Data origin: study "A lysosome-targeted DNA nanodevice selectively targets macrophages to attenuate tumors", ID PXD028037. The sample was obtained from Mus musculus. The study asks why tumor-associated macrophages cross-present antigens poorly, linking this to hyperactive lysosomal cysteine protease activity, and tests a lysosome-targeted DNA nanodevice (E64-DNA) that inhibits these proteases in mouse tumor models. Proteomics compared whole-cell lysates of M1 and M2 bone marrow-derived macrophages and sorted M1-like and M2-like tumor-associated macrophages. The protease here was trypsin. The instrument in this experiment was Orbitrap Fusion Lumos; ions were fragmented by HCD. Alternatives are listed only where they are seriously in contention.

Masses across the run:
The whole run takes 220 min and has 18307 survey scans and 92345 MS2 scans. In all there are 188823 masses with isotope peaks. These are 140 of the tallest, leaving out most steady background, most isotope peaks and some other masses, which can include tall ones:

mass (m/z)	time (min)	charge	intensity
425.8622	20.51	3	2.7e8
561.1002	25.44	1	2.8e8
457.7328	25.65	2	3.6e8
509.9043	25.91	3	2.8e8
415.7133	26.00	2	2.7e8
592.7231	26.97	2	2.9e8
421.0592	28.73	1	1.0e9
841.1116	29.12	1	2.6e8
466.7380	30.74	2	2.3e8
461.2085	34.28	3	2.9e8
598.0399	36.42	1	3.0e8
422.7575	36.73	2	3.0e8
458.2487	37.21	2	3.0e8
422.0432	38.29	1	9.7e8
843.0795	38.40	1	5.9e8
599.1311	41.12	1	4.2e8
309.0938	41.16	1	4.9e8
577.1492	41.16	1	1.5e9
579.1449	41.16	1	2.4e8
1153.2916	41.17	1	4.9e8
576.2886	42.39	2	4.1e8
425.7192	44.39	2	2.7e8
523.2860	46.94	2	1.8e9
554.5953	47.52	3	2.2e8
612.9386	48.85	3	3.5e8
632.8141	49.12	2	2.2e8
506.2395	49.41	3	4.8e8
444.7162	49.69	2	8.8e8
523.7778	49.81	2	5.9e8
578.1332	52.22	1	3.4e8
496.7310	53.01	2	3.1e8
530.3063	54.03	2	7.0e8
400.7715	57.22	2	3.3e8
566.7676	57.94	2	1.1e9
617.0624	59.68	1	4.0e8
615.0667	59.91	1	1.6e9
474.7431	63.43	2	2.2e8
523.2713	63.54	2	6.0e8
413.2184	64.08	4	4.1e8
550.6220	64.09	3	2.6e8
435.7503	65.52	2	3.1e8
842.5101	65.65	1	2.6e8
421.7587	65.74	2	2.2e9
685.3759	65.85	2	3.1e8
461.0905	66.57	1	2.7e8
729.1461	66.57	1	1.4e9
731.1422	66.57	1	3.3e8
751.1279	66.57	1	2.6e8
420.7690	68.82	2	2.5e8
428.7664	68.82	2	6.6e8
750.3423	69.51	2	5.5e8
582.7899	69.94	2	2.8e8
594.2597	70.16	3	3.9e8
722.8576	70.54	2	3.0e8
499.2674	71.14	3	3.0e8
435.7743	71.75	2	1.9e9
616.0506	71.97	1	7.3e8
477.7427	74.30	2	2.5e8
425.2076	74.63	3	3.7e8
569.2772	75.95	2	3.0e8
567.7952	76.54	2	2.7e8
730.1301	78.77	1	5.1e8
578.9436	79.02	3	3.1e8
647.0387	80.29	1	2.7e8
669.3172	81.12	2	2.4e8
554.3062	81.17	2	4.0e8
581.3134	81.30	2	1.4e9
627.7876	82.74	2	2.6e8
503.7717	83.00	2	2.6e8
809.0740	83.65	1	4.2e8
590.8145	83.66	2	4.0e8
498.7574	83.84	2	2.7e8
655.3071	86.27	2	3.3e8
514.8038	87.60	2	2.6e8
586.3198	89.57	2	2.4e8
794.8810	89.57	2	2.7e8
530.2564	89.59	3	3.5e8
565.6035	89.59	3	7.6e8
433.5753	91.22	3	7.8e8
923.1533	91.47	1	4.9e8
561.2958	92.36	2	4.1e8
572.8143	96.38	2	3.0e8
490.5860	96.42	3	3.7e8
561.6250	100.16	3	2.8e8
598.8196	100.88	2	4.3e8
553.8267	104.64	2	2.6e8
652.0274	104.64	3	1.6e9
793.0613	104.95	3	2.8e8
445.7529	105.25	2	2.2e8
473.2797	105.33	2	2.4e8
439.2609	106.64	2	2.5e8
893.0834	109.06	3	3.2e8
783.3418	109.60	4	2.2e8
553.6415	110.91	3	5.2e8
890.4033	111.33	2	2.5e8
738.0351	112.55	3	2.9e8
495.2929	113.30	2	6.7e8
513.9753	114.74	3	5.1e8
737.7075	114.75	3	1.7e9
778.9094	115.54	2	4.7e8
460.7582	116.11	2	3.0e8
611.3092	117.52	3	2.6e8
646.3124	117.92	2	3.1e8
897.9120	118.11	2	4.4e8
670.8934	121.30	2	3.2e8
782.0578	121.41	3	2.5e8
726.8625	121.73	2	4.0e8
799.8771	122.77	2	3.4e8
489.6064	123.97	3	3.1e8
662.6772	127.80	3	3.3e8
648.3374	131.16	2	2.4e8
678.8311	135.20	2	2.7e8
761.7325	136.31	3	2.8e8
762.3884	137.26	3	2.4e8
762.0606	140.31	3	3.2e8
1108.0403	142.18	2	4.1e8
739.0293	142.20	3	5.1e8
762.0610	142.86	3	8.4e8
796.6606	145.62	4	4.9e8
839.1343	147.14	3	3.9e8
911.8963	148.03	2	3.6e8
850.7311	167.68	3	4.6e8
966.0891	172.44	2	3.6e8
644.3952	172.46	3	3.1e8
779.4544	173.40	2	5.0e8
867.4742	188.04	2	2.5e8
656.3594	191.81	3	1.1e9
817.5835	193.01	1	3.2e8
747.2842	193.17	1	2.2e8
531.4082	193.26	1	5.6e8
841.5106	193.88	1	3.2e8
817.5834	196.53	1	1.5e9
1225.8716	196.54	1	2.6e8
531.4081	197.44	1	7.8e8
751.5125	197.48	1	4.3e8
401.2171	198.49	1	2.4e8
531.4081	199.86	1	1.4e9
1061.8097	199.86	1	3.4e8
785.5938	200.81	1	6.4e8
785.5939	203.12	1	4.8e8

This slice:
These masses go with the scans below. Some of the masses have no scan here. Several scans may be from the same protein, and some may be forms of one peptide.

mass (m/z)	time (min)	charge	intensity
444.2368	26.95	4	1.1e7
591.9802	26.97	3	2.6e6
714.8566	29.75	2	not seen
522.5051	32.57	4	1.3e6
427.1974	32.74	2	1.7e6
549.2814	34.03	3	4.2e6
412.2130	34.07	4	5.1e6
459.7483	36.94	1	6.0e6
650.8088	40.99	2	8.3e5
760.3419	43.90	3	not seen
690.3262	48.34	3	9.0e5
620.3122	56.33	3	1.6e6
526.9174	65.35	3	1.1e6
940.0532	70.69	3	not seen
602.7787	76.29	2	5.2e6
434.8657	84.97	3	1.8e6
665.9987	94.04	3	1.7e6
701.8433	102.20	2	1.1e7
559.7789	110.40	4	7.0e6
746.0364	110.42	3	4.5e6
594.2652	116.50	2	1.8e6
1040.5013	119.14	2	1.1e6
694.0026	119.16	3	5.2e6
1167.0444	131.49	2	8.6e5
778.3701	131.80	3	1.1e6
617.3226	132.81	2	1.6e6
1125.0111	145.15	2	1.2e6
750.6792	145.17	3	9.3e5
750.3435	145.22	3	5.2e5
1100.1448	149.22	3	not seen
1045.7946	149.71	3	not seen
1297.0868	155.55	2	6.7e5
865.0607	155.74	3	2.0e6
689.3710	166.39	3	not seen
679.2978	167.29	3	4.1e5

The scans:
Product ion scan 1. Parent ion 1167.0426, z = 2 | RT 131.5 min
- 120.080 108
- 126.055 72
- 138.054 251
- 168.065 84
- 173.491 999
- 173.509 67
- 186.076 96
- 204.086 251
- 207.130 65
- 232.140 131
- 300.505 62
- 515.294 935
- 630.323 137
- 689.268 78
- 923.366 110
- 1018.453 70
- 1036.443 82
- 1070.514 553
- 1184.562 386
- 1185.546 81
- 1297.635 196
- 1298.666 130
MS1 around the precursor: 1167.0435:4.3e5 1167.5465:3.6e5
First choice: VTFSEDDEIINPEDVDPSVGR, 90%
Protein: Nuclear inhibitor of protein phosphatase 1 (Ppp1r8, Q8R3G1)
Ion assignments: 232.140 [y2], 515.294 [y5], 630.323 [y6], 1070.514 [y10], 1184.562 [y11], 1297.635 [y12], 923.366 [b8], 1036.443 [b9], 120.080 [immonium F]

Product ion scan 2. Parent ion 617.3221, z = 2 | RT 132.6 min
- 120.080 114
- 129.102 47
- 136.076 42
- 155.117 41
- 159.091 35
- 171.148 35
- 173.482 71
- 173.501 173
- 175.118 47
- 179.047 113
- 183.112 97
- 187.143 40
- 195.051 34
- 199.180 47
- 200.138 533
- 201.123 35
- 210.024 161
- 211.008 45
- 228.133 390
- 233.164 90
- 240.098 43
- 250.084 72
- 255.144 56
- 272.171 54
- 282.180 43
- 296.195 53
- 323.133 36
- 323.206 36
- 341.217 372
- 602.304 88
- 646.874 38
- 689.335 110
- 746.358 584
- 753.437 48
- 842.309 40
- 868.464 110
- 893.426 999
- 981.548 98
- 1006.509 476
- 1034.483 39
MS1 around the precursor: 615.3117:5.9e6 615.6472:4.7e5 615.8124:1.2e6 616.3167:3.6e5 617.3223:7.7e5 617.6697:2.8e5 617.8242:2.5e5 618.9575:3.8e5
First choice: NLLFGSGSWPR, 99%
Protein: Beta-hexosaminidase subunit alpha (Hexa, P29416)
Ion assignments: 175.118 [y1], 272.171 [y2], 602.304 [y5], 689.335 [y6], 746.358 [y7], 893.426 [y8], 1006.509 [y9], 228.133 [b2], 341.217 [b3], 255.144 [y2-NH3], 323.206 [b3-H2O], 200.138 [a2], 120.080 [immonium F], 159.091 [immonium W]

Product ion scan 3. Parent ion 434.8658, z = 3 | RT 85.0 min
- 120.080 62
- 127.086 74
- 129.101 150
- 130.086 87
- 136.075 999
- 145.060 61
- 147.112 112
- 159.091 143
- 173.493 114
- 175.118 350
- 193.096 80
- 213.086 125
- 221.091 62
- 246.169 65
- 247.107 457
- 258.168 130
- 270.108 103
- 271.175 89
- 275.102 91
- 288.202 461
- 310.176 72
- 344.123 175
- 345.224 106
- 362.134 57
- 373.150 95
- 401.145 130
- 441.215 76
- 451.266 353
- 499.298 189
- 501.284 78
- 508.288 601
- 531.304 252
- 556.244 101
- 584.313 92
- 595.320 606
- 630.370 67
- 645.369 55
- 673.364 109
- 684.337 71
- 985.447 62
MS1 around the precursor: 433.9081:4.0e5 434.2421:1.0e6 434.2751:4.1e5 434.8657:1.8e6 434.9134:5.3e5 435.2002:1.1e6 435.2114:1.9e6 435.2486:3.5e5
First choice: YGPDWKDMYK, 99%
Protein: Beta-hexosaminidase subunit alpha (Hexa, P29416)
Ion assignments: 147.112 [y1], 310.176 [y2], 441.215 [y3], 556.244 [y4], 684.337 [y5], 985.447 [y7], 221.091 [b2], 129.101 [y1-H2O], 130.086 [y1-NH3], 270.108 [y4-NH3++], 193.096 [a2], 136.075 [immonium Y], 159.091 [immonium W]

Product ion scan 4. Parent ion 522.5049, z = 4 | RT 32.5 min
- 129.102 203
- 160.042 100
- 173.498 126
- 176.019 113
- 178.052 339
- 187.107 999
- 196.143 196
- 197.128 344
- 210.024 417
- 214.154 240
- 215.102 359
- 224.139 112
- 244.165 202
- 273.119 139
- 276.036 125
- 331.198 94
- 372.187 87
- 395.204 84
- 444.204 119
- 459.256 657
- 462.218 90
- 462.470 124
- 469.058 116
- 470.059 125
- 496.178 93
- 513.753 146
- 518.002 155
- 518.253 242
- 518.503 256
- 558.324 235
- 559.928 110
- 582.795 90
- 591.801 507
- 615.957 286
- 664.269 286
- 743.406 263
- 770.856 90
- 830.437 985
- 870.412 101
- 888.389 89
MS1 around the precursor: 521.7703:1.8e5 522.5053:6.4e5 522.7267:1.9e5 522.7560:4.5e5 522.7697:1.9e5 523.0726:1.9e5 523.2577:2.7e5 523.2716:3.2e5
First choice: QLPAHDQDPSKC(cam)HELSPK, 90%
Protein: Testin (Tes, Q921W7)
Ion assignments: 244.165 [y2], 331.198 [y3], 870.412 [y7], 591.801 [y10++], 770.856 [y13++], 559.928 [y14+++], 615.957 [y16+++], 462.218 [y16++++], 129.102 [y1-H2O], 582.795 [y10-H2O++], 224.139 [b2-H2O], 888.389 [b8-NH3], 444.204 [b8-H2O++], 214.154 [a2], 518.002 [precursor-H2O++++], 518.253 [precursor-NH3++++], 496.178 [int(HDQD)], 664.269 [int(PAHDQD)], 462.470 [y16++++ isotope], 518.503 [precursor-NH3++++ isotope]

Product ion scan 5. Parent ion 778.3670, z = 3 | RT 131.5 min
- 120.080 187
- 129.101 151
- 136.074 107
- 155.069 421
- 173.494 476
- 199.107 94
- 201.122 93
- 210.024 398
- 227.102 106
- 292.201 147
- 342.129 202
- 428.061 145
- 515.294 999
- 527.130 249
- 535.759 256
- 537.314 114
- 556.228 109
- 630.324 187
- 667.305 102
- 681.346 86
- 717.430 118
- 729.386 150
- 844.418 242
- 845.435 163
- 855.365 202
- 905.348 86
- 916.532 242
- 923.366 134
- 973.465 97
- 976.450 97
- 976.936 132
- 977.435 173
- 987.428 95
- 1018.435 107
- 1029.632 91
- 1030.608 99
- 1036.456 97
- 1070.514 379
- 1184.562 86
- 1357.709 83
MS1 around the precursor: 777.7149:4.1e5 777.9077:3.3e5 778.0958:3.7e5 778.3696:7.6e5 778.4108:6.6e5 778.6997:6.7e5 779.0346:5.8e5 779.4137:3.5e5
The same neutral mass as scan 1, at another charge and at about the same time. The peaks in common include that scan's b8, b9, y5, y6, y10 and y11.
First choice: VTFSEDDEIINPEDVDPSVGR, 99%
Protein: Nuclear inhibitor of protein phosphatase 1 (Ppp1r8, Q8R3G1)
Ion assignments: 515.294 [y5], 630.324 [y6], 729.386 [y7], 844.418 [y8], 973.465 [y9], 1070.514 [y10], 535.759 [y10++], 1184.562 [y11], 201.122 [b2], 923.366 [b8], 1036.456 [b9], 905.348 [b8-H2O], 1018.435 [b9-H2O], 199.107 [int(PE-CO)], 227.102 [int(PE)], 342.129 [int(PED)], 556.228 [int(PEDVD)], 120.080 [immonium F]

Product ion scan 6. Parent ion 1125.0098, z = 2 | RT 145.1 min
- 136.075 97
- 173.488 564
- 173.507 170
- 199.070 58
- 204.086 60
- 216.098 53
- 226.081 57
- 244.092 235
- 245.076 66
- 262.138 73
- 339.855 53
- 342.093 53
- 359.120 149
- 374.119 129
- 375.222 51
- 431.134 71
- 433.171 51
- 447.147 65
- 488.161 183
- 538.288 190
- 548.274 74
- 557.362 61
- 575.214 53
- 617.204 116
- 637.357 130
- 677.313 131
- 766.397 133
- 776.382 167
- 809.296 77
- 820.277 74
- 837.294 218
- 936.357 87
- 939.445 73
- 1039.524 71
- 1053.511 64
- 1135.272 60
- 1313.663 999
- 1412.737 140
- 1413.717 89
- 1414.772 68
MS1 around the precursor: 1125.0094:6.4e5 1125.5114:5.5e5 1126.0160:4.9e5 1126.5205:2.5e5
First choice: NEDEEGYVPTSYVEVYLDK, 99%
Protein: Formin-binding protein 1 (Fnbp1, Q80TY0)
Ion assignments: 262.138 [y2], 375.222 [y3], 538.288 [y4], 637.357 [y5], 766.397 [y6], 1313.663 [y11], 1412.737 [y12], 244.092 [b2], 359.120 [b3], 488.161 [b4], 617.204 [b5], 837.294 [b7], 936.357 [b8], 226.081 [b2-H2O], 342.093 [b3-NH3], 216.098 [a2], 809.296 [a7], 245.076 [int(ED)], 374.119 [int(EDE)], 548.274 [int(PTSYV)], 677.313 [int(PTSYVE)], 136.075 [immonium Y]

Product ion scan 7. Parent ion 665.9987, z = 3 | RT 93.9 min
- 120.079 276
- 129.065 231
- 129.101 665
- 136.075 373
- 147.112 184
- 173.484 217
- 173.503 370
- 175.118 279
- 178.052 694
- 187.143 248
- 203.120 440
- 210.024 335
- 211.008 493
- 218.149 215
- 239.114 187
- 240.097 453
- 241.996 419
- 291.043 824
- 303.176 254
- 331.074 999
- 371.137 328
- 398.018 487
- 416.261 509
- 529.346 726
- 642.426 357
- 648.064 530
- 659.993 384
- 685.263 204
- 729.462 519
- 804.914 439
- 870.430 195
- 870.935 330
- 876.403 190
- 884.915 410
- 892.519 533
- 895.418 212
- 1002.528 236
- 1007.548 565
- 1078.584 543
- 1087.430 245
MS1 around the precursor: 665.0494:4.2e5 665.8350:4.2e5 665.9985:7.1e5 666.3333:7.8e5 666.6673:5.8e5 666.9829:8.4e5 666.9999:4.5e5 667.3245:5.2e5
First choice: QQMAEDSKADYSLILQR, 99%
Protein: Formin-binding protein 1 (Fnbp1, Q80TY0)
Ion assignments: 175.118 [y1], 303.176 [y2], 416.261 [y3], 529.346 [y4], 642.426 [y5], 729.462 [y6], 892.519 [y7], 1007.548 [y8], 1078.584 [y9], 804.914 [y14++], 870.430 [y15++], 239.114 [b2-H2O], 240.097 [b2-NH3], 371.137 [b3-NH3], 685.263 [b6-H2O], 1087.430 [b10-NH3], 659.993 [precursor-H2O+++], 136.075 [immonium Y], 870.935 [y15++ isotope]

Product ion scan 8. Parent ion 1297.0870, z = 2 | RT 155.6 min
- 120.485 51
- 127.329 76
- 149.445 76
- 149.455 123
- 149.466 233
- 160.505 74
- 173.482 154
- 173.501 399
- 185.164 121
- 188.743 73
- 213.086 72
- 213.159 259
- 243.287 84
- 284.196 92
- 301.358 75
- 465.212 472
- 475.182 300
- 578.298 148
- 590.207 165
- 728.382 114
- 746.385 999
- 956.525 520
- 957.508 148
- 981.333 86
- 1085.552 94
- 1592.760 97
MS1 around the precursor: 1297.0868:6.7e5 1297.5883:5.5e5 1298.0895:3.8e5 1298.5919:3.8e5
First choice: VLAPDFDDEFDDEEPLPAIGTC(cam)K, 90%
Protein: Formin-binding protein 1 (Fnbp1, Q80TY0)
Ion assignments: 465.212 [y4], 578.298 [y5], 746.385 [y7], 956.525 [y9], 1085.552 [y10], 213.159 [b2], 284.196 [b3], 728.382 [y7-H2O], 185.164 [a2], 213.086 [int(PD)], 475.182 [int(PDFD)], 590.207 [int(PDFDD)]

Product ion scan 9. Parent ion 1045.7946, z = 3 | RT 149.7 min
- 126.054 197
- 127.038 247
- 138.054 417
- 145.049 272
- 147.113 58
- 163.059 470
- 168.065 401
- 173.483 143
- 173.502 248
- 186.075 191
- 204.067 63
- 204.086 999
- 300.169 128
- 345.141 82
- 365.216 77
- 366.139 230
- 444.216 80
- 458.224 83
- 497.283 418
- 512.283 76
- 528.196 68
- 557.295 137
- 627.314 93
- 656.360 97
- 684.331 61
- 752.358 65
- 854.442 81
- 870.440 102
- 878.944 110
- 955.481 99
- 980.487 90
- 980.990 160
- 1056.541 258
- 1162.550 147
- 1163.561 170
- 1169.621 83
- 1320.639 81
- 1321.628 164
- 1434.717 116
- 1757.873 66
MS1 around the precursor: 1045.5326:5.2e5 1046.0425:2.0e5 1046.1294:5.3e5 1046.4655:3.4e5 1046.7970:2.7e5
First choice: LWSSN(HexNAc2Hex6)LTTNIDFAFK, 90%
Protein: Beta-hexosaminidase subunit alpha (Hexa, P29416)
Ion assignments: 147.113 [y1], 365.216 [y3], 512.283 [y4], 627.314 [y5], 854.442 [y7], 955.481 [y8], 1056.541 [y9], 1169.621 [y10], 300.169 [b2], 684.331 [b6-NH3], 138.054 [HexNAc fragment], 168.065 [HexNAc-2H2O], 186.075 [HexNAc-H2O], 204.086 [HexNAc], 366.139 [HexHexNAc], 528.196 [Hex2HexNAc], 878.944 [Y0++], 980.487 [Y1++], 980.990 [Y1++ isotope]

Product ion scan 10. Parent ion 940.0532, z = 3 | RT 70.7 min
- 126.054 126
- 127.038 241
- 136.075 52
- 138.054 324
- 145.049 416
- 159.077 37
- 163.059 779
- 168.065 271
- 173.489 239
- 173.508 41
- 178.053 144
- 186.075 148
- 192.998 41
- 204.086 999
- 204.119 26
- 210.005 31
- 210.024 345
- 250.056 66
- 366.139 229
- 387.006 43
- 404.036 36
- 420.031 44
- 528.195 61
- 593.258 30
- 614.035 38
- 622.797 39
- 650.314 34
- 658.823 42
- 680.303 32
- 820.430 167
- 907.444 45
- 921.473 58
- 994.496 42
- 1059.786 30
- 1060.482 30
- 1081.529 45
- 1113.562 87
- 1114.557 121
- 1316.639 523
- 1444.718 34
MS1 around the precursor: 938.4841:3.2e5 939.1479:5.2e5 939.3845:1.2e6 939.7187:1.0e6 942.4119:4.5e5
First choice: SAEGTFFIN(HexNAc2Hex8)K picked at isotope +2, 90%
Protein: Beta-hexosaminidase subunit alpha (Hexa, P29416)
Ion assignments: 159.077 [b2], 593.258 [b6], 138.054 [HexNAc fragment], 168.065 [HexNAc-2H2O], 186.075 [HexNAc-H2O], 204.086 [HexNAc], 366.139 [HexHexNAc], 528.195 [Hex2HexNAc], 658.823 [Y1++], 1113.562 [Y0], 1316.639 [Y1], 1114.557 [Y0 isotope]

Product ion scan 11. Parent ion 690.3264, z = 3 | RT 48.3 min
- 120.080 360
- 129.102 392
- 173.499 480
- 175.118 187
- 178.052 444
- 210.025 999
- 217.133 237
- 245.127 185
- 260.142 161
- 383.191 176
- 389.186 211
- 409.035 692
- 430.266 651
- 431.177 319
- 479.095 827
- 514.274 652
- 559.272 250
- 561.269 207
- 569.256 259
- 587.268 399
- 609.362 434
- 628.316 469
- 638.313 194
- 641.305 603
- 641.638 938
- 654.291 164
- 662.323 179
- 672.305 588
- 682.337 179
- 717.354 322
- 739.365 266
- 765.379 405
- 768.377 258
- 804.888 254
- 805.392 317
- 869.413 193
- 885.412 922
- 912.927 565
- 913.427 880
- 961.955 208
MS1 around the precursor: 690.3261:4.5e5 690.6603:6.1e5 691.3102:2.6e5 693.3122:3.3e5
First choice: FPSEMNAQGDKVHNPAGNR, 99%
Protein: Testin (Tes, Q921W7)
Ion assignments: 175.118 [y1], 514.274 [y5], 628.316 [y6], 765.379 [y7], 383.191 [y7++], 682.337 [y13++], 739.365 [y14++], 804.888 [y15++], 869.413 [y16++], 912.927 [y17++], 641.305 [y18+++], 245.127 [b2], 638.313 [y12-NH3++], 217.133 [a2], 120.080 [immonium F], 641.638 [y18+++ isotope], 805.392 [y15++ isotope], 913.427 [y17++ isotope]

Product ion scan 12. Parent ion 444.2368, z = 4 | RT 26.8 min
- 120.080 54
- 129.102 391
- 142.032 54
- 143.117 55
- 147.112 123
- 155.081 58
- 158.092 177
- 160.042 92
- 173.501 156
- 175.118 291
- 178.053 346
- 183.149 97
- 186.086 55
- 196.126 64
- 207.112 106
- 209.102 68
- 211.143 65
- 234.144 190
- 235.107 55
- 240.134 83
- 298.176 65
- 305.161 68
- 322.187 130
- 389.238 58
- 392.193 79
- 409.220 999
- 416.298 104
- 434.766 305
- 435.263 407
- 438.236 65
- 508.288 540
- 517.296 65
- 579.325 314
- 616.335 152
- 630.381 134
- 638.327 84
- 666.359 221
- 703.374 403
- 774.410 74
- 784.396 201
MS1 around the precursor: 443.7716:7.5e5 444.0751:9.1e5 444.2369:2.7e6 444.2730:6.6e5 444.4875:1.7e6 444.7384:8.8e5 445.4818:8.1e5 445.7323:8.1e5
First choice: KVAHSDKPGSTSAVSFR, 90%
Protein: Vesicle-associated membrane protein-associated protein A (Vapa, Q9WV55)
Ion assignments: 175.118 [y1], 322.187 [y2], 409.220 [y3], 508.288 [y4], 579.325 [y5], 666.359 [y6], 638.327 [b6], 158.092 [y1-NH3], 305.161 [y2-NH3], 392.193 [y3-NH3], 211.143 [b2-NH3], 155.081 [int(PG)], 207.112 [int(SF-CO)], 209.102 [int(AH)], 235.107 [int(SF)], 120.080 [immonium F]

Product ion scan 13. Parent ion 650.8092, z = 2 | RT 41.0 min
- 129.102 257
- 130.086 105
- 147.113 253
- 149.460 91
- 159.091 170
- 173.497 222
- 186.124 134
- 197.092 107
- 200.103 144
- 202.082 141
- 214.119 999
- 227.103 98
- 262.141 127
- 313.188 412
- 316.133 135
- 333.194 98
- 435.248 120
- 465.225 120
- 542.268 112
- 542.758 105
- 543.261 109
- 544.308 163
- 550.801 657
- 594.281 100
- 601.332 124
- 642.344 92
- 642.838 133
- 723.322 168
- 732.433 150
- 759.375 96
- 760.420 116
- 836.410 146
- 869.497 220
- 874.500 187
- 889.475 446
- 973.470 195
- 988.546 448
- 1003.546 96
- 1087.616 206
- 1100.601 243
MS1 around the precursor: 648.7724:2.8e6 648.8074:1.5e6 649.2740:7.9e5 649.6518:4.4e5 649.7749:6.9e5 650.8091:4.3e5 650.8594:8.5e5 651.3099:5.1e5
First choice: AQQHIETC(cam)WK, 99%
Protein: Formin-binding protein 1 (Fnbp1, Q80TY0)
Ion assignments: 147.113 [y1], 333.194 [y2], 594.281 [y4], 723.322 [y5], 836.410 [y6], 973.470 [y7], 200.103 [b2], 465.225 [b4], 130.086 [y1-NH3], 542.268 [y8-H2O++], 542.758 [y8-NH3++], 159.091 [immonium W], 543.261 [y8-NH3++ isotope]
Likely also present: VNVVEQEKIDK [z=2] - 262.141 [y2], 313.188 [b3], 889.475 [y7], 988.546 [y8], 1087.616 [y9]

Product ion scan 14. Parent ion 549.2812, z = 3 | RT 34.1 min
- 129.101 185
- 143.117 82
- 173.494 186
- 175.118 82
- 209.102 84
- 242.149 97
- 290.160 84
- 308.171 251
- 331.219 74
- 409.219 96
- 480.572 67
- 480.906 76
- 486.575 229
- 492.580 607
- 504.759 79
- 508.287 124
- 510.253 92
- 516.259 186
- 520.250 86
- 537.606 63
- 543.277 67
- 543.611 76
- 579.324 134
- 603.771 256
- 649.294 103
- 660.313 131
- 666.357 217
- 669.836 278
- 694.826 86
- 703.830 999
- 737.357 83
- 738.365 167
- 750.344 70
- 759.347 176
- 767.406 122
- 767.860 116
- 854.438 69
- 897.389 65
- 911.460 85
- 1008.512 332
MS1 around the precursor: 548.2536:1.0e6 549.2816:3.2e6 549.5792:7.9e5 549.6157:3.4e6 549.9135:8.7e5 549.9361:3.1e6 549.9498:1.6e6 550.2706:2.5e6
Compared with scan 12, this peptide measures about 128.10 Da lighter. Recurring here: that scan's y1, y3, y4, y5 and y6.
First choice: VAHSDKPGSTSAVSFR, 99%
Protein: Vesicle-associated membrane protein-associated protein A (Vapa, Q9WV55)
Ion assignments: 175.118 [y1], 409.219 [y3], 508.287 [y4], 579.324 [y5], 666.357 [y6], 767.406 [y7], 854.438 [y8], 911.460 [y9], 1008.512 [y10], 504.759 [y10++], 669.836 [y13++], 738.365 [y14++], 492.580 [y14+++], 516.259 [y15+++], 308.171 [b3], 290.160 [b3-H2O], 143.117 [a2], 543.277 [precursor-H2O+++], 543.611 [precursor-NH3+++]

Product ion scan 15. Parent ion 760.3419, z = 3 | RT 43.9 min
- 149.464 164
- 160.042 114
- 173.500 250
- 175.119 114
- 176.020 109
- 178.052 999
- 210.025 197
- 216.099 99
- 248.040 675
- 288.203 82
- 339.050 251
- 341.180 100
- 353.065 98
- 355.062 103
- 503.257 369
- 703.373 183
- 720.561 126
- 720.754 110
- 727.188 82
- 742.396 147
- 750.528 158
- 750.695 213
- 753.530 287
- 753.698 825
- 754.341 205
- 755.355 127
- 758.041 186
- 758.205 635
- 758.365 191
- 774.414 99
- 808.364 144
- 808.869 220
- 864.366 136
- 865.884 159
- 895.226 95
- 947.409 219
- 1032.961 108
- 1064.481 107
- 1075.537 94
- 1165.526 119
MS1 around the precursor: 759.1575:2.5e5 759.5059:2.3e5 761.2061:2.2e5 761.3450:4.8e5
First choice: QSGLYDGQTHQTVTNC(cam)AQDR, 90%
Protein: Formin-binding protein 1 (Fnbp1, Q80TY0)
Ion assignments: 175.119 [y1], 864.366 [y7], 1064.481 [y9], 808.364 [y14++], 865.884 [y15++], 947.409 [y16++], 216.099 [b2], 754.341 [precursor-H2O+++], 808.869 [y14++ isotope]

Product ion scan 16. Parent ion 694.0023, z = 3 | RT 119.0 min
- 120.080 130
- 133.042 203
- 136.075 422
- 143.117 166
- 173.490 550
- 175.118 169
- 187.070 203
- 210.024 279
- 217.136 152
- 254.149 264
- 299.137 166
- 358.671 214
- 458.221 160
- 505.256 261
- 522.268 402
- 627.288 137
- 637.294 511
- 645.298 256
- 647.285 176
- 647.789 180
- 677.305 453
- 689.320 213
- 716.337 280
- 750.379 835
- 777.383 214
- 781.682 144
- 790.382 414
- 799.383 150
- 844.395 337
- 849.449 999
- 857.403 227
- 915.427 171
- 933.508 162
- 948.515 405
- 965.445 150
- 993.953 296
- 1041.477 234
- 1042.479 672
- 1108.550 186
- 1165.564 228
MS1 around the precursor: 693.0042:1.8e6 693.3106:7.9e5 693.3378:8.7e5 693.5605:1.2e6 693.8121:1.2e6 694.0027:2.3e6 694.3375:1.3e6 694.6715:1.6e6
First choice: YHVSSAAQAGC(cam)VVLDEAFR, 99%
Protein: Beta-hexosaminidase subunit alpha (Hexa, P29416)
Ion assignments: 175.118 [y1], 522.268 [y4], 637.294 [y5], 750.379 [y6], 849.449 [y7], 948.515 [y8], 1108.550 [y9], 1165.564 [y10], 645.298 [b6], 716.337 [b7], 358.671 [b7++], 844.395 [b8], 915.427 [b9], 458.221 [b9++], 627.288 [b6-H2O], 120.080 [immonium F], 133.042 [immonium C(cam)], 136.075 [immonium Y]

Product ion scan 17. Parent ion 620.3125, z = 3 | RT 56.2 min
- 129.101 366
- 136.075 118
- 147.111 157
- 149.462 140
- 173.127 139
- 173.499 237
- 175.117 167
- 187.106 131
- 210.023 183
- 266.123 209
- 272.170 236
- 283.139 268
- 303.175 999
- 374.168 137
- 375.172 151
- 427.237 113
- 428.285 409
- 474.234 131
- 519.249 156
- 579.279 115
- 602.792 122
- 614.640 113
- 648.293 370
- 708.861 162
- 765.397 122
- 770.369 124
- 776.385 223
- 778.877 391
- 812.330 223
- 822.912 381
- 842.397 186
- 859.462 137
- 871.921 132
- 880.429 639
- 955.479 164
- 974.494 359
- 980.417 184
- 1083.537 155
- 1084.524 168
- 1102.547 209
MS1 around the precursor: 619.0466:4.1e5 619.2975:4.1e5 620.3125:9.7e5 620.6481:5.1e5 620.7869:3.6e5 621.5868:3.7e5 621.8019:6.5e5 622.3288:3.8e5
First choice: VDDLNREIQKETDQR, 99%
Protein: Formin-binding protein 1 (Fnbp1, Q80TY0)
Ion assignments: 175.117 [y1], 303.175 [y2], 519.249 [y4], 648.293 [y5], 776.385 [y6], 708.861 [y11++], 765.397 [y12++], 822.912 [y13++], 880.429 [y14++], 842.397 [b7], 955.479 [b8], 1083.537 [b9], 778.877 [b13++], 871.921 [y14-NH3++], 770.369 [b13-NH3++], 187.106 [a2], 614.640 [precursor-NH3+++]

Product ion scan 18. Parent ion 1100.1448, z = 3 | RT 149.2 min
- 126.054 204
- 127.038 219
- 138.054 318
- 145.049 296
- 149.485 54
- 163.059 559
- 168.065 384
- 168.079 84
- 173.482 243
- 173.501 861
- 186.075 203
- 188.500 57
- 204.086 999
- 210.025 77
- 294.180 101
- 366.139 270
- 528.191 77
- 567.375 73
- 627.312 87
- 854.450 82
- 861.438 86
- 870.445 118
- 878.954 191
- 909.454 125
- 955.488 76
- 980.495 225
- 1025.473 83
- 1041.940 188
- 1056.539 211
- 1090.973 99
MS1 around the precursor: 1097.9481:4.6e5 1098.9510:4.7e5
First choice: LWSSN(HexNAc2Hex7)LTTNIDFAFK picked at isotope +1, 90%
Protein: Beta-hexosaminidase subunit alpha (Hexa, P29416)
Ion assignments: 294.180 [y2], 627.312 [y5], 854.450 [y7], 955.488 [y8], 1056.539 [y9], 138.054 [HexNAc fragment], 168.065 [HexNAc-2H2O], 186.075 [HexNAc-H2O], 204.086 [HexNAc], 366.139 [HexHexNAc], 528.191 [Hex2HexNAc], 878.954 [Y0++], 980.495 [Y1++]

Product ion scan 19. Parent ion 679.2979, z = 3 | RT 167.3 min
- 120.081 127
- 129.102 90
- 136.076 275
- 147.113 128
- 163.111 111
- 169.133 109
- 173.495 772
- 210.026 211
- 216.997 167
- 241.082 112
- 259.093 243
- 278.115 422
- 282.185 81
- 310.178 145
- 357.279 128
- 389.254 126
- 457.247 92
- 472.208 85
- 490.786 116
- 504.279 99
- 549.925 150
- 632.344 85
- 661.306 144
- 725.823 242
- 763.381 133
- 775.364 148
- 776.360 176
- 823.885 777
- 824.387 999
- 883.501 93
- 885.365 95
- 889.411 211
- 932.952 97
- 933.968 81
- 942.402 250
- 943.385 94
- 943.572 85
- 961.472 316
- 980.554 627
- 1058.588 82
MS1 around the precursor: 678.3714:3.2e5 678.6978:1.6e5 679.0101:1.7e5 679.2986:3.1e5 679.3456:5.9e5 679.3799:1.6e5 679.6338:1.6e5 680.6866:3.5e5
First choice: EEMPVEYMLEMQDITR and a sodium ion in place of a proton (+21.982 Da), position not fixed by the fragments, 90%
Protein: Beta-hexosaminidase subunit alpha (Hexa, P29416)
Ion assignments: 389.254 [y3], 504.279 [y4], 632.344 [y5], 763.381 [y6], 661.306 [y10++], 725.823 [y11++], 775.364 [y12++], 823.885 [y13++], 889.411 [y14++], 259.093 [b2], 241.082 [b2-H2O], 136.076 [immonium Y], 824.387 [y13++ isotope]

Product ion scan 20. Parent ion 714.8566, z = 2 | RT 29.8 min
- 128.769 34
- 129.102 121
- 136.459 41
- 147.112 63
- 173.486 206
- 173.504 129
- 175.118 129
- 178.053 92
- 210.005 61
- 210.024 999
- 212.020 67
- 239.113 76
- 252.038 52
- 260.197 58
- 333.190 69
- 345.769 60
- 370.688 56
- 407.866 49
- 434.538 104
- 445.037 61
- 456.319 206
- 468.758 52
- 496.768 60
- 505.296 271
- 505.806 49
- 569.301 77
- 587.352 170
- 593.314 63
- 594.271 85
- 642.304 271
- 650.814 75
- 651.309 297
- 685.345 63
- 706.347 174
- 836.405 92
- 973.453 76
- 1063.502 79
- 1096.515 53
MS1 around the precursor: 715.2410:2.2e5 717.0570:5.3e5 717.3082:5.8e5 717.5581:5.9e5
Relative to scan 13, this peptide measures about 128.09 Da heavier. The peaks in common include that scan's y1, y2, y4, y6 and y7. Moved by the same mass: scan 13's b4 to 593.314 (b5 here).
First choice: KAQQHIETC(cam)WK, 99%
Protein: Formin-binding protein 1 (Fnbp1, Q80TY0)
Ion assignments: 147.112 [y1], 333.190 [y2], 594.271 [y4], 836.405 [y6], 973.453 [y7], 650.814 [y10++], 593.314 [b5], 1096.515 [b9], 129.102 [y1-H2O], 642.304 [y10-NH3++], 706.347 [precursor-NH3++]

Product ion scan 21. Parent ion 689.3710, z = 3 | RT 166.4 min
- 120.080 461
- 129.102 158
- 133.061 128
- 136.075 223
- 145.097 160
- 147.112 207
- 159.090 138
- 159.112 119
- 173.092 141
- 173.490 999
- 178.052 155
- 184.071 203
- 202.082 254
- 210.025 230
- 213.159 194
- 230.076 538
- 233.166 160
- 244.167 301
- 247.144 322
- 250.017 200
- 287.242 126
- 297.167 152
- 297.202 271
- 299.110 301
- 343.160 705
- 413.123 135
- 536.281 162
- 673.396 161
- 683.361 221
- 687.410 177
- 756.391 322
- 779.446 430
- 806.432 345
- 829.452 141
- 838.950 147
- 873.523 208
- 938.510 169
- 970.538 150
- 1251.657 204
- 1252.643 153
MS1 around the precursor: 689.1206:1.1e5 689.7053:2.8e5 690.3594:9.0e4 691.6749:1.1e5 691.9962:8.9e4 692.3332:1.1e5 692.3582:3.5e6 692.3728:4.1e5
First choice: NDLIVFLADQSAPYFKPK, 90%
Protein: T-cell immunomodulatory protein (Itfg1, Q99KW9)
Ion assignments: 147.112 [y1], 244.167 [y2], 779.446 [y6], 1251.657 [y11], 756.391 [y13++], 230.076 [b2], 343.160 [b3], 129.102 [y1-H2O], 202.082 [a2], 683.361 [precursor-H2O+++], 120.080 [immonium F], 136.075 [immonium Y]

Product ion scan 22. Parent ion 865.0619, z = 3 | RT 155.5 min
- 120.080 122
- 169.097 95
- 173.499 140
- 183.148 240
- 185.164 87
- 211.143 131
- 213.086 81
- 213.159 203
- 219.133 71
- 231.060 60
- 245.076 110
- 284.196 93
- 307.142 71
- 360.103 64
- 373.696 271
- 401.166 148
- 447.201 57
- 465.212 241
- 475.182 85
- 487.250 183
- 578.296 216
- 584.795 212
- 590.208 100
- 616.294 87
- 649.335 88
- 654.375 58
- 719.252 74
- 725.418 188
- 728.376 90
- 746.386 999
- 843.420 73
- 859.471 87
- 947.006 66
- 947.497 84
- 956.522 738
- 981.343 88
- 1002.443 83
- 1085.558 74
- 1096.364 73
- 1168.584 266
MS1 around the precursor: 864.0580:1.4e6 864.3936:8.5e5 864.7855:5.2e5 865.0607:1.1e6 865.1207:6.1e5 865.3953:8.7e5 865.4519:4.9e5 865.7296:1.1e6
The same neutral mass as scan 8, in a different charge state and at about the same time. The peaks in common include scan 8's b2, b3, y4, y5, y7, y9 and y10.
First choice: VLAPDFDDEFDDEEPLPAIGTC(cam)K, 99%
Protein: Formin-binding protein 1 (Fnbp1, Q80TY0)
Ion assignments: 307.142 [y2], 465.212 [y4], 578.296 [y5], 649.335 [y6], 746.386 [y7], 373.696 [y7++], 859.471 [y8], 956.522 [y9], 1085.558 [y10], 213.159 [b2], 284.196 [b3], 1002.443 [b9], 447.201 [y4-H2O], 728.376 [y7-H2O], 185.164 [a2], 169.097 [int(AP)], 183.148 [int(PL-CO)], 211.143 [int(PL)], 213.086 [int(PD)], 231.060 [int(DD)], 245.076 [int(DE)], 360.103 [int(DDE)], 475.182 [int(PDFD)], 590.208 [int(PDFDD)], 719.252 [int(PDFDDE)], 120.080 [immonium F]

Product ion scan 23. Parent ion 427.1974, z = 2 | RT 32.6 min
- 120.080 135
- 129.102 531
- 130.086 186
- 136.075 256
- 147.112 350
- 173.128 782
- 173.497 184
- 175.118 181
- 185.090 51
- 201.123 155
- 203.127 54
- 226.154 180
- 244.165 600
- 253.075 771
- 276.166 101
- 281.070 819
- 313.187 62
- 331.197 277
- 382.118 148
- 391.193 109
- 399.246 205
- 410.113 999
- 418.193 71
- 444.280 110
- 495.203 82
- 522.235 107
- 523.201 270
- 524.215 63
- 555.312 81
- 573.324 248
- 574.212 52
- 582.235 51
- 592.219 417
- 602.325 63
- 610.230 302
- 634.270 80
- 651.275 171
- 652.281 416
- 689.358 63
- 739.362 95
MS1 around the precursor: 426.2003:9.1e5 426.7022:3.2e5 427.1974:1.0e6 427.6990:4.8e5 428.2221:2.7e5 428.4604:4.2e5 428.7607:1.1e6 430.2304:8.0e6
First choice: C(pyrocam)HELSPK, 75%
Protein: Testin (Tes, Q921W7), if the peptide is right
Ion assignments: 147.112 [y1], 244.165 [y2], 331.197 [y3], 444.280 [y4], 573.324 [y5], 281.070 [b2], 410.113 [b3], 523.201 [b4], 610.230 [b5], 129.102 [y1-H2O], 130.086 [y1-NH3], 226.154 [y2-H2O], 313.187 [y3-H2O], 555.312 [y5-H2O], 592.219 [b5-H2O], 253.075 [a2], 382.118 [a3], 495.203 [a4], 582.235 [a5], 418.193 [precursor-H2O++], 173.128 [int(LS-CO)], 185.090 [int(SP)], 201.123 [int(LS)]

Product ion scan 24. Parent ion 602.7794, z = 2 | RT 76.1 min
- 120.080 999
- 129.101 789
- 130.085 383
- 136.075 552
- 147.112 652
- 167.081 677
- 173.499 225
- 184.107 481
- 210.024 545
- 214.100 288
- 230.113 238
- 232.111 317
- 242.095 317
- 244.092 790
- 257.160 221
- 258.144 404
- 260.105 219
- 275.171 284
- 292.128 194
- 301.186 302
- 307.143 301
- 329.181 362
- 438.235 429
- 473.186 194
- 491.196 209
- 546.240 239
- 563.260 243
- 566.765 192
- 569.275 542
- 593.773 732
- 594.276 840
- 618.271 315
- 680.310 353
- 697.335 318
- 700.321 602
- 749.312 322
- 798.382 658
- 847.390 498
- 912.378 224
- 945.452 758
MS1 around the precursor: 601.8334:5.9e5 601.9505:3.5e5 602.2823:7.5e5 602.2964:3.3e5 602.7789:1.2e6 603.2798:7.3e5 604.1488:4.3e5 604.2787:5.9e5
First choice: QMFTQMYQK, 99%
Protein: Annexin A7 (Anxa7, Q07076)
Ion assignments: 147.112 [y1], 275.171 [y2], 438.235 [y3], 569.275 [y4], 697.335 [y5], 798.382 [y6], 945.452 [y7], 260.105 [b2], 129.101 [y1-H2O], 130.085 [y1-NH3], 257.160 [y2-H2O], 258.144 [y2-NH3], 680.310 [y5-NH3], 242.095 [b2-H2O], 491.196 [b4-NH3], 618.271 [b5-H2O], 749.312 [b6-H2O], 912.378 [b7-H2O], 232.111 [a2], 593.773 [precursor-H2O++], 230.113 [int(TQ)], 292.128 [int(YQ)], 120.080 [immonium F], 136.075 [immonium Y], 594.276 [precursor-H2O++ isotope]

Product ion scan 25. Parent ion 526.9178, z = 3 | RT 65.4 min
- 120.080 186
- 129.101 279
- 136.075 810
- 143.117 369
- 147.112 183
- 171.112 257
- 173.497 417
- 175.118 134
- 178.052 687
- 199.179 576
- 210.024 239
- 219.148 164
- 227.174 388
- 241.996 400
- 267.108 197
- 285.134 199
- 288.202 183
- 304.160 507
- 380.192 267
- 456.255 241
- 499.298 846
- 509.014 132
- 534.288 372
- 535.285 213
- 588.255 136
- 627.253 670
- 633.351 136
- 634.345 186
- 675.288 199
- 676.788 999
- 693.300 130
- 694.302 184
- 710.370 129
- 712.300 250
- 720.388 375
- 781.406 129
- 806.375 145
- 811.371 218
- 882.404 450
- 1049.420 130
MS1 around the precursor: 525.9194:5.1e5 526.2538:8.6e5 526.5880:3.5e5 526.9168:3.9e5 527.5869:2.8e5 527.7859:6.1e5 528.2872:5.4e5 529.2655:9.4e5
First choice: LLVSMC(cam)QGN(deam)RDER, 60% or LLVSMC(cam)Q(deam)GNRDER, 5%
Protein: Annexin A7 (Anxa7, Q07076), if the peptide is right
Ion assignments under the best match: 175.118 [y1], 304.160 [y2], 627.253 [y10++], 676.788 [y11++], 227.174 [b2], 694.302 [b12-NH3++], 199.179 [a2]

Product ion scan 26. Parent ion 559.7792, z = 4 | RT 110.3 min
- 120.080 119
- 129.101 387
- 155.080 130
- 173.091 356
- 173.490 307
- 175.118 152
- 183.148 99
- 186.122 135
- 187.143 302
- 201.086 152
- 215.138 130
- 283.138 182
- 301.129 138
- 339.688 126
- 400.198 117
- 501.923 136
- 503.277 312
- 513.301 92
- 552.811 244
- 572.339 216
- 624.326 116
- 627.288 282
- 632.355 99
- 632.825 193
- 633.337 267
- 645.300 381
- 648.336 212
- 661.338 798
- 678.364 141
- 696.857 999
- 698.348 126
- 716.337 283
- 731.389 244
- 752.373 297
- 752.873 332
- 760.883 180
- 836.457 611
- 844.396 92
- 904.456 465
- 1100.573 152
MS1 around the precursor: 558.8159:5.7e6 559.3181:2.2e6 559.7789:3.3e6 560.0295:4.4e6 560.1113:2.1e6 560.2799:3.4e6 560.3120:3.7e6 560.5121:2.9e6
Compared with scan 16, this peptide measures about 156.10 Da heavier. The peaks in common include scan 16's b6, b7, b8 and y1. Shifted by that mass: scan 16's y4 to 678.364 (y5 here).
First choice: YHVSSAAQAGC(cam)VVLDEAFRR, 99%
Protein: Beta-hexosaminidase subunit alpha (Hexa, P29416)
Ion assignments: 175.118 [y1], 678.364 [y5], 339.688 [y5++], 503.277 [y8++], 552.811 [y9++], 632.825 [y10++], 661.338 [y11++], 696.857 [y12++], 760.883 [y13++], 301.129 [b2], 400.198 [b3], 645.300 [b6], 716.337 [b7], 844.396 [b8], 752.373 [y13-NH3++], 627.288 [b6-H2O], 173.091 [int(EA-CO)], 201.086 [int(EA)], 120.080 [immonium F], 752.873 [y13-NH3++ isotope]

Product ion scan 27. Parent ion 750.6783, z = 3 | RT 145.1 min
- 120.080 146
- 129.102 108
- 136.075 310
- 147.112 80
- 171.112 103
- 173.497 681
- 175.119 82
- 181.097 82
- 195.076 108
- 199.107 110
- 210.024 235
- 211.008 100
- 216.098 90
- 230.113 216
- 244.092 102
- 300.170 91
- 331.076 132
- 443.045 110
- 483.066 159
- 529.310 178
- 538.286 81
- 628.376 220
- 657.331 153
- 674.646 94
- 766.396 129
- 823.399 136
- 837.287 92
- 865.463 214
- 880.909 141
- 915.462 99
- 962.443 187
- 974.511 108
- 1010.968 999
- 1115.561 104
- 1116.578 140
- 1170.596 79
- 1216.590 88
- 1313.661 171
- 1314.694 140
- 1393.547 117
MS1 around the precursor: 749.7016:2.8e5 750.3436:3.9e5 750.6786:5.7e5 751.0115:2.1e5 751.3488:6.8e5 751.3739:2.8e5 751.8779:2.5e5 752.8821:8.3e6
First choice: NEDEEGYVPTSYVEVYLDK picked at isotope +1, 99%
Protein: Formin-binding protein 1 (Fnbp1, Q80TY0)
Ion assignments: 147.112 [y1], 538.286 [y4], 766.396 [y6], 865.463 [y7], 1115.561 [y9], 1313.661 [y11], 657.331 [y11++], 244.092 [b2], 837.287 [b7], 129.102 [y1-H2O], 216.098 [a2], 136.075 [immonium Y]

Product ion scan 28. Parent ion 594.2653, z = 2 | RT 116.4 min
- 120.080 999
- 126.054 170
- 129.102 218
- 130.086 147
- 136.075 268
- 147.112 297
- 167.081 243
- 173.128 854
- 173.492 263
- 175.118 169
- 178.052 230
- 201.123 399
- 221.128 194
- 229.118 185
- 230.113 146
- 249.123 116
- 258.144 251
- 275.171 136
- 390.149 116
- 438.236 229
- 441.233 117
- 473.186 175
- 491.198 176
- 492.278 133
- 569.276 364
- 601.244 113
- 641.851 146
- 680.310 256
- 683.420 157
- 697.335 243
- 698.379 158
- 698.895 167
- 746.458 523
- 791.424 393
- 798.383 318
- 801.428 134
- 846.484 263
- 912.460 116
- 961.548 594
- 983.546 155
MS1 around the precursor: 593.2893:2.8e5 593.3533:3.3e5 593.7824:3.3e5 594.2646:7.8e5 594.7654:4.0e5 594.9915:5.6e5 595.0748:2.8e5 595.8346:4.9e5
Relative to scan 24, this peptide measures about 17.03 Da lighter. The peaks in common include scan 24's y1, y2, y3, y4, y5 and y6.
First choice: (pyro)-QMFTQMYQK, 99%
Protein: Annexin A7 (Anxa7, Q07076)
Ion assignments: 147.112 [y1], 275.171 [y2], 438.236 [y3], 569.276 [y4], 697.335 [y5], 798.383 [y6], 390.149 [b3], 491.198 [b4], 129.102 [y1-H2O], 130.086 [y1-NH3], 258.144 [y2-NH3], 680.310 [y5-NH3], 473.186 [b4-H2O], 601.244 [b5-H2O], 120.080 [immonium F], 136.075 [immonium Y]

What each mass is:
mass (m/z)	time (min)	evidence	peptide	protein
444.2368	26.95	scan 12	KVAHSDKPGSTSAVSFR	Vapa
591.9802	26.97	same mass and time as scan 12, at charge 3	KVAHSDKPGSTSAVSFR	Vapa
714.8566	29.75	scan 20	KAQQHIETC(cam)WK	Fnbp1
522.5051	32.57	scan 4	QLPAHDQDPSKC(cam)HELSPK	Tes
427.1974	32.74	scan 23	C(pyrocam)HELSPK (uncertain)	Tes, if the peptide is right
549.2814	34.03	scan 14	VAHSDKPGSTSAVSFR	Vapa
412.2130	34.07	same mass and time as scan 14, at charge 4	VAHSDKPGSTSAVSFR	Vapa
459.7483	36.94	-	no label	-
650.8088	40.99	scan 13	AQQHIETC(cam)WK	Fnbp1
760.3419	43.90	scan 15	QSGLYDGQTHQTVTNC(cam)AQDR	Fnbp1
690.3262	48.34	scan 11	FPSEMNAQGDKVHNPAGNR	Tes
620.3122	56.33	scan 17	VDDLNREIQKETDQR	Fnbp1
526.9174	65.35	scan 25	LLVSMC(cam)QGN(deam)RDER (uncertain)	Anxa7, if the peptide is right
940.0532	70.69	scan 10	SAEGTFFIN(HexNAc2Hex8)K picked at isotope +2	Hexa
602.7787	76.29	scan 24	QMFTQMYQK	Anxa7
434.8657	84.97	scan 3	YGPDWKDMYK	Hexa
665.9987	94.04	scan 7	QQMAEDSKADYSLILQR	Fnbp1
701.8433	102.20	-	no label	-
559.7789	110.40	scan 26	YHVSSAAQAGC(cam)VVLDEAFRR	Hexa
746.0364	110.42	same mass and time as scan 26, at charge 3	YHVSSAAQAGC(cam)VVLDEAFRR	Hexa
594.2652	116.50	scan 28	(pyro)-QMFTQMYQK	Anxa7
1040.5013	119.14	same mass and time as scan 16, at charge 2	YHVSSAAQAGC(cam)VVLDEAFR	Hexa
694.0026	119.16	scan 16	YHVSSAAQAGC(cam)VVLDEAFR	Hexa
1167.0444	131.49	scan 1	VTFSEDDEIINPEDVDPSVGR	Ppp1r8
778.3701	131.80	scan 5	VTFSEDDEIINPEDVDPSVGR	Ppp1r8
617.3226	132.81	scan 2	NLLFGSGSWPR	Hexa
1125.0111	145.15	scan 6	NEDEEGYVPTSYVEVYLDK	Fnbp1
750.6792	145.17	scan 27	NEDEEGYVPTSYVEVYLDK picked at isotope +1	Fnbp1
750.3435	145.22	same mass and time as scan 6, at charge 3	NEDEEGYVPTSYVEVYLDK	Fnbp1
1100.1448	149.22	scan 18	LWSSN(HexNAc2Hex7)LTTNIDFAFK picked at isotope +1	Hexa
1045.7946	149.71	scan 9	LWSSN(HexNAc2Hex6)LTTNIDFAFK	Hexa
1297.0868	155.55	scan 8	VLAPDFDDEFDDEEPLPAIGTC(cam)K	Fnbp1
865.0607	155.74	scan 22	VLAPDFDDEFDDEEPLPAIGTC(cam)K	Fnbp1
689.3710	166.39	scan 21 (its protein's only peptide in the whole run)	NDLIVFLADQSAPYFKPK	Itfg1 (rests on one peptide)
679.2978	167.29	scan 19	EEMPVEYMLEMQDITR with a sodium ion in place of a proton (+21.982 Da); the site is not settled	Hexa

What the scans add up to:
- Scans 2, 3, 9, 10, 16, 18, 19 and 26: 7 peptides of Beta-hexosaminidase subunit alpha (Hexa, P29416). These scans cover residues 48-67, 70-80, 149-158, 393-408, 426-435 and 483-497 of its 528 residues.
- Scans 4 and 11: 2 peptides of Testin (Tes, Q921W7). These scans cover residues 153-170 and 194-212 of its 419 residues. Scan 23 may belong here too.
- Scans 6, 7, 8, 13, 15, 17, 20, 22 and 27: 7 peptides of Formin-binding protein 1 (Fnbp1, Q80TY0). These scans cover residues 122-132, 180-196, 417-431, 495-514, 533-555 and 593-611 of its 616 residues.
- Scans 12 and 14: 2 peptides of Vesicle-associated membrane protein-associated protein A (Vapa, Q9WV55). These scans cover residues 205-221 of its 249 residues.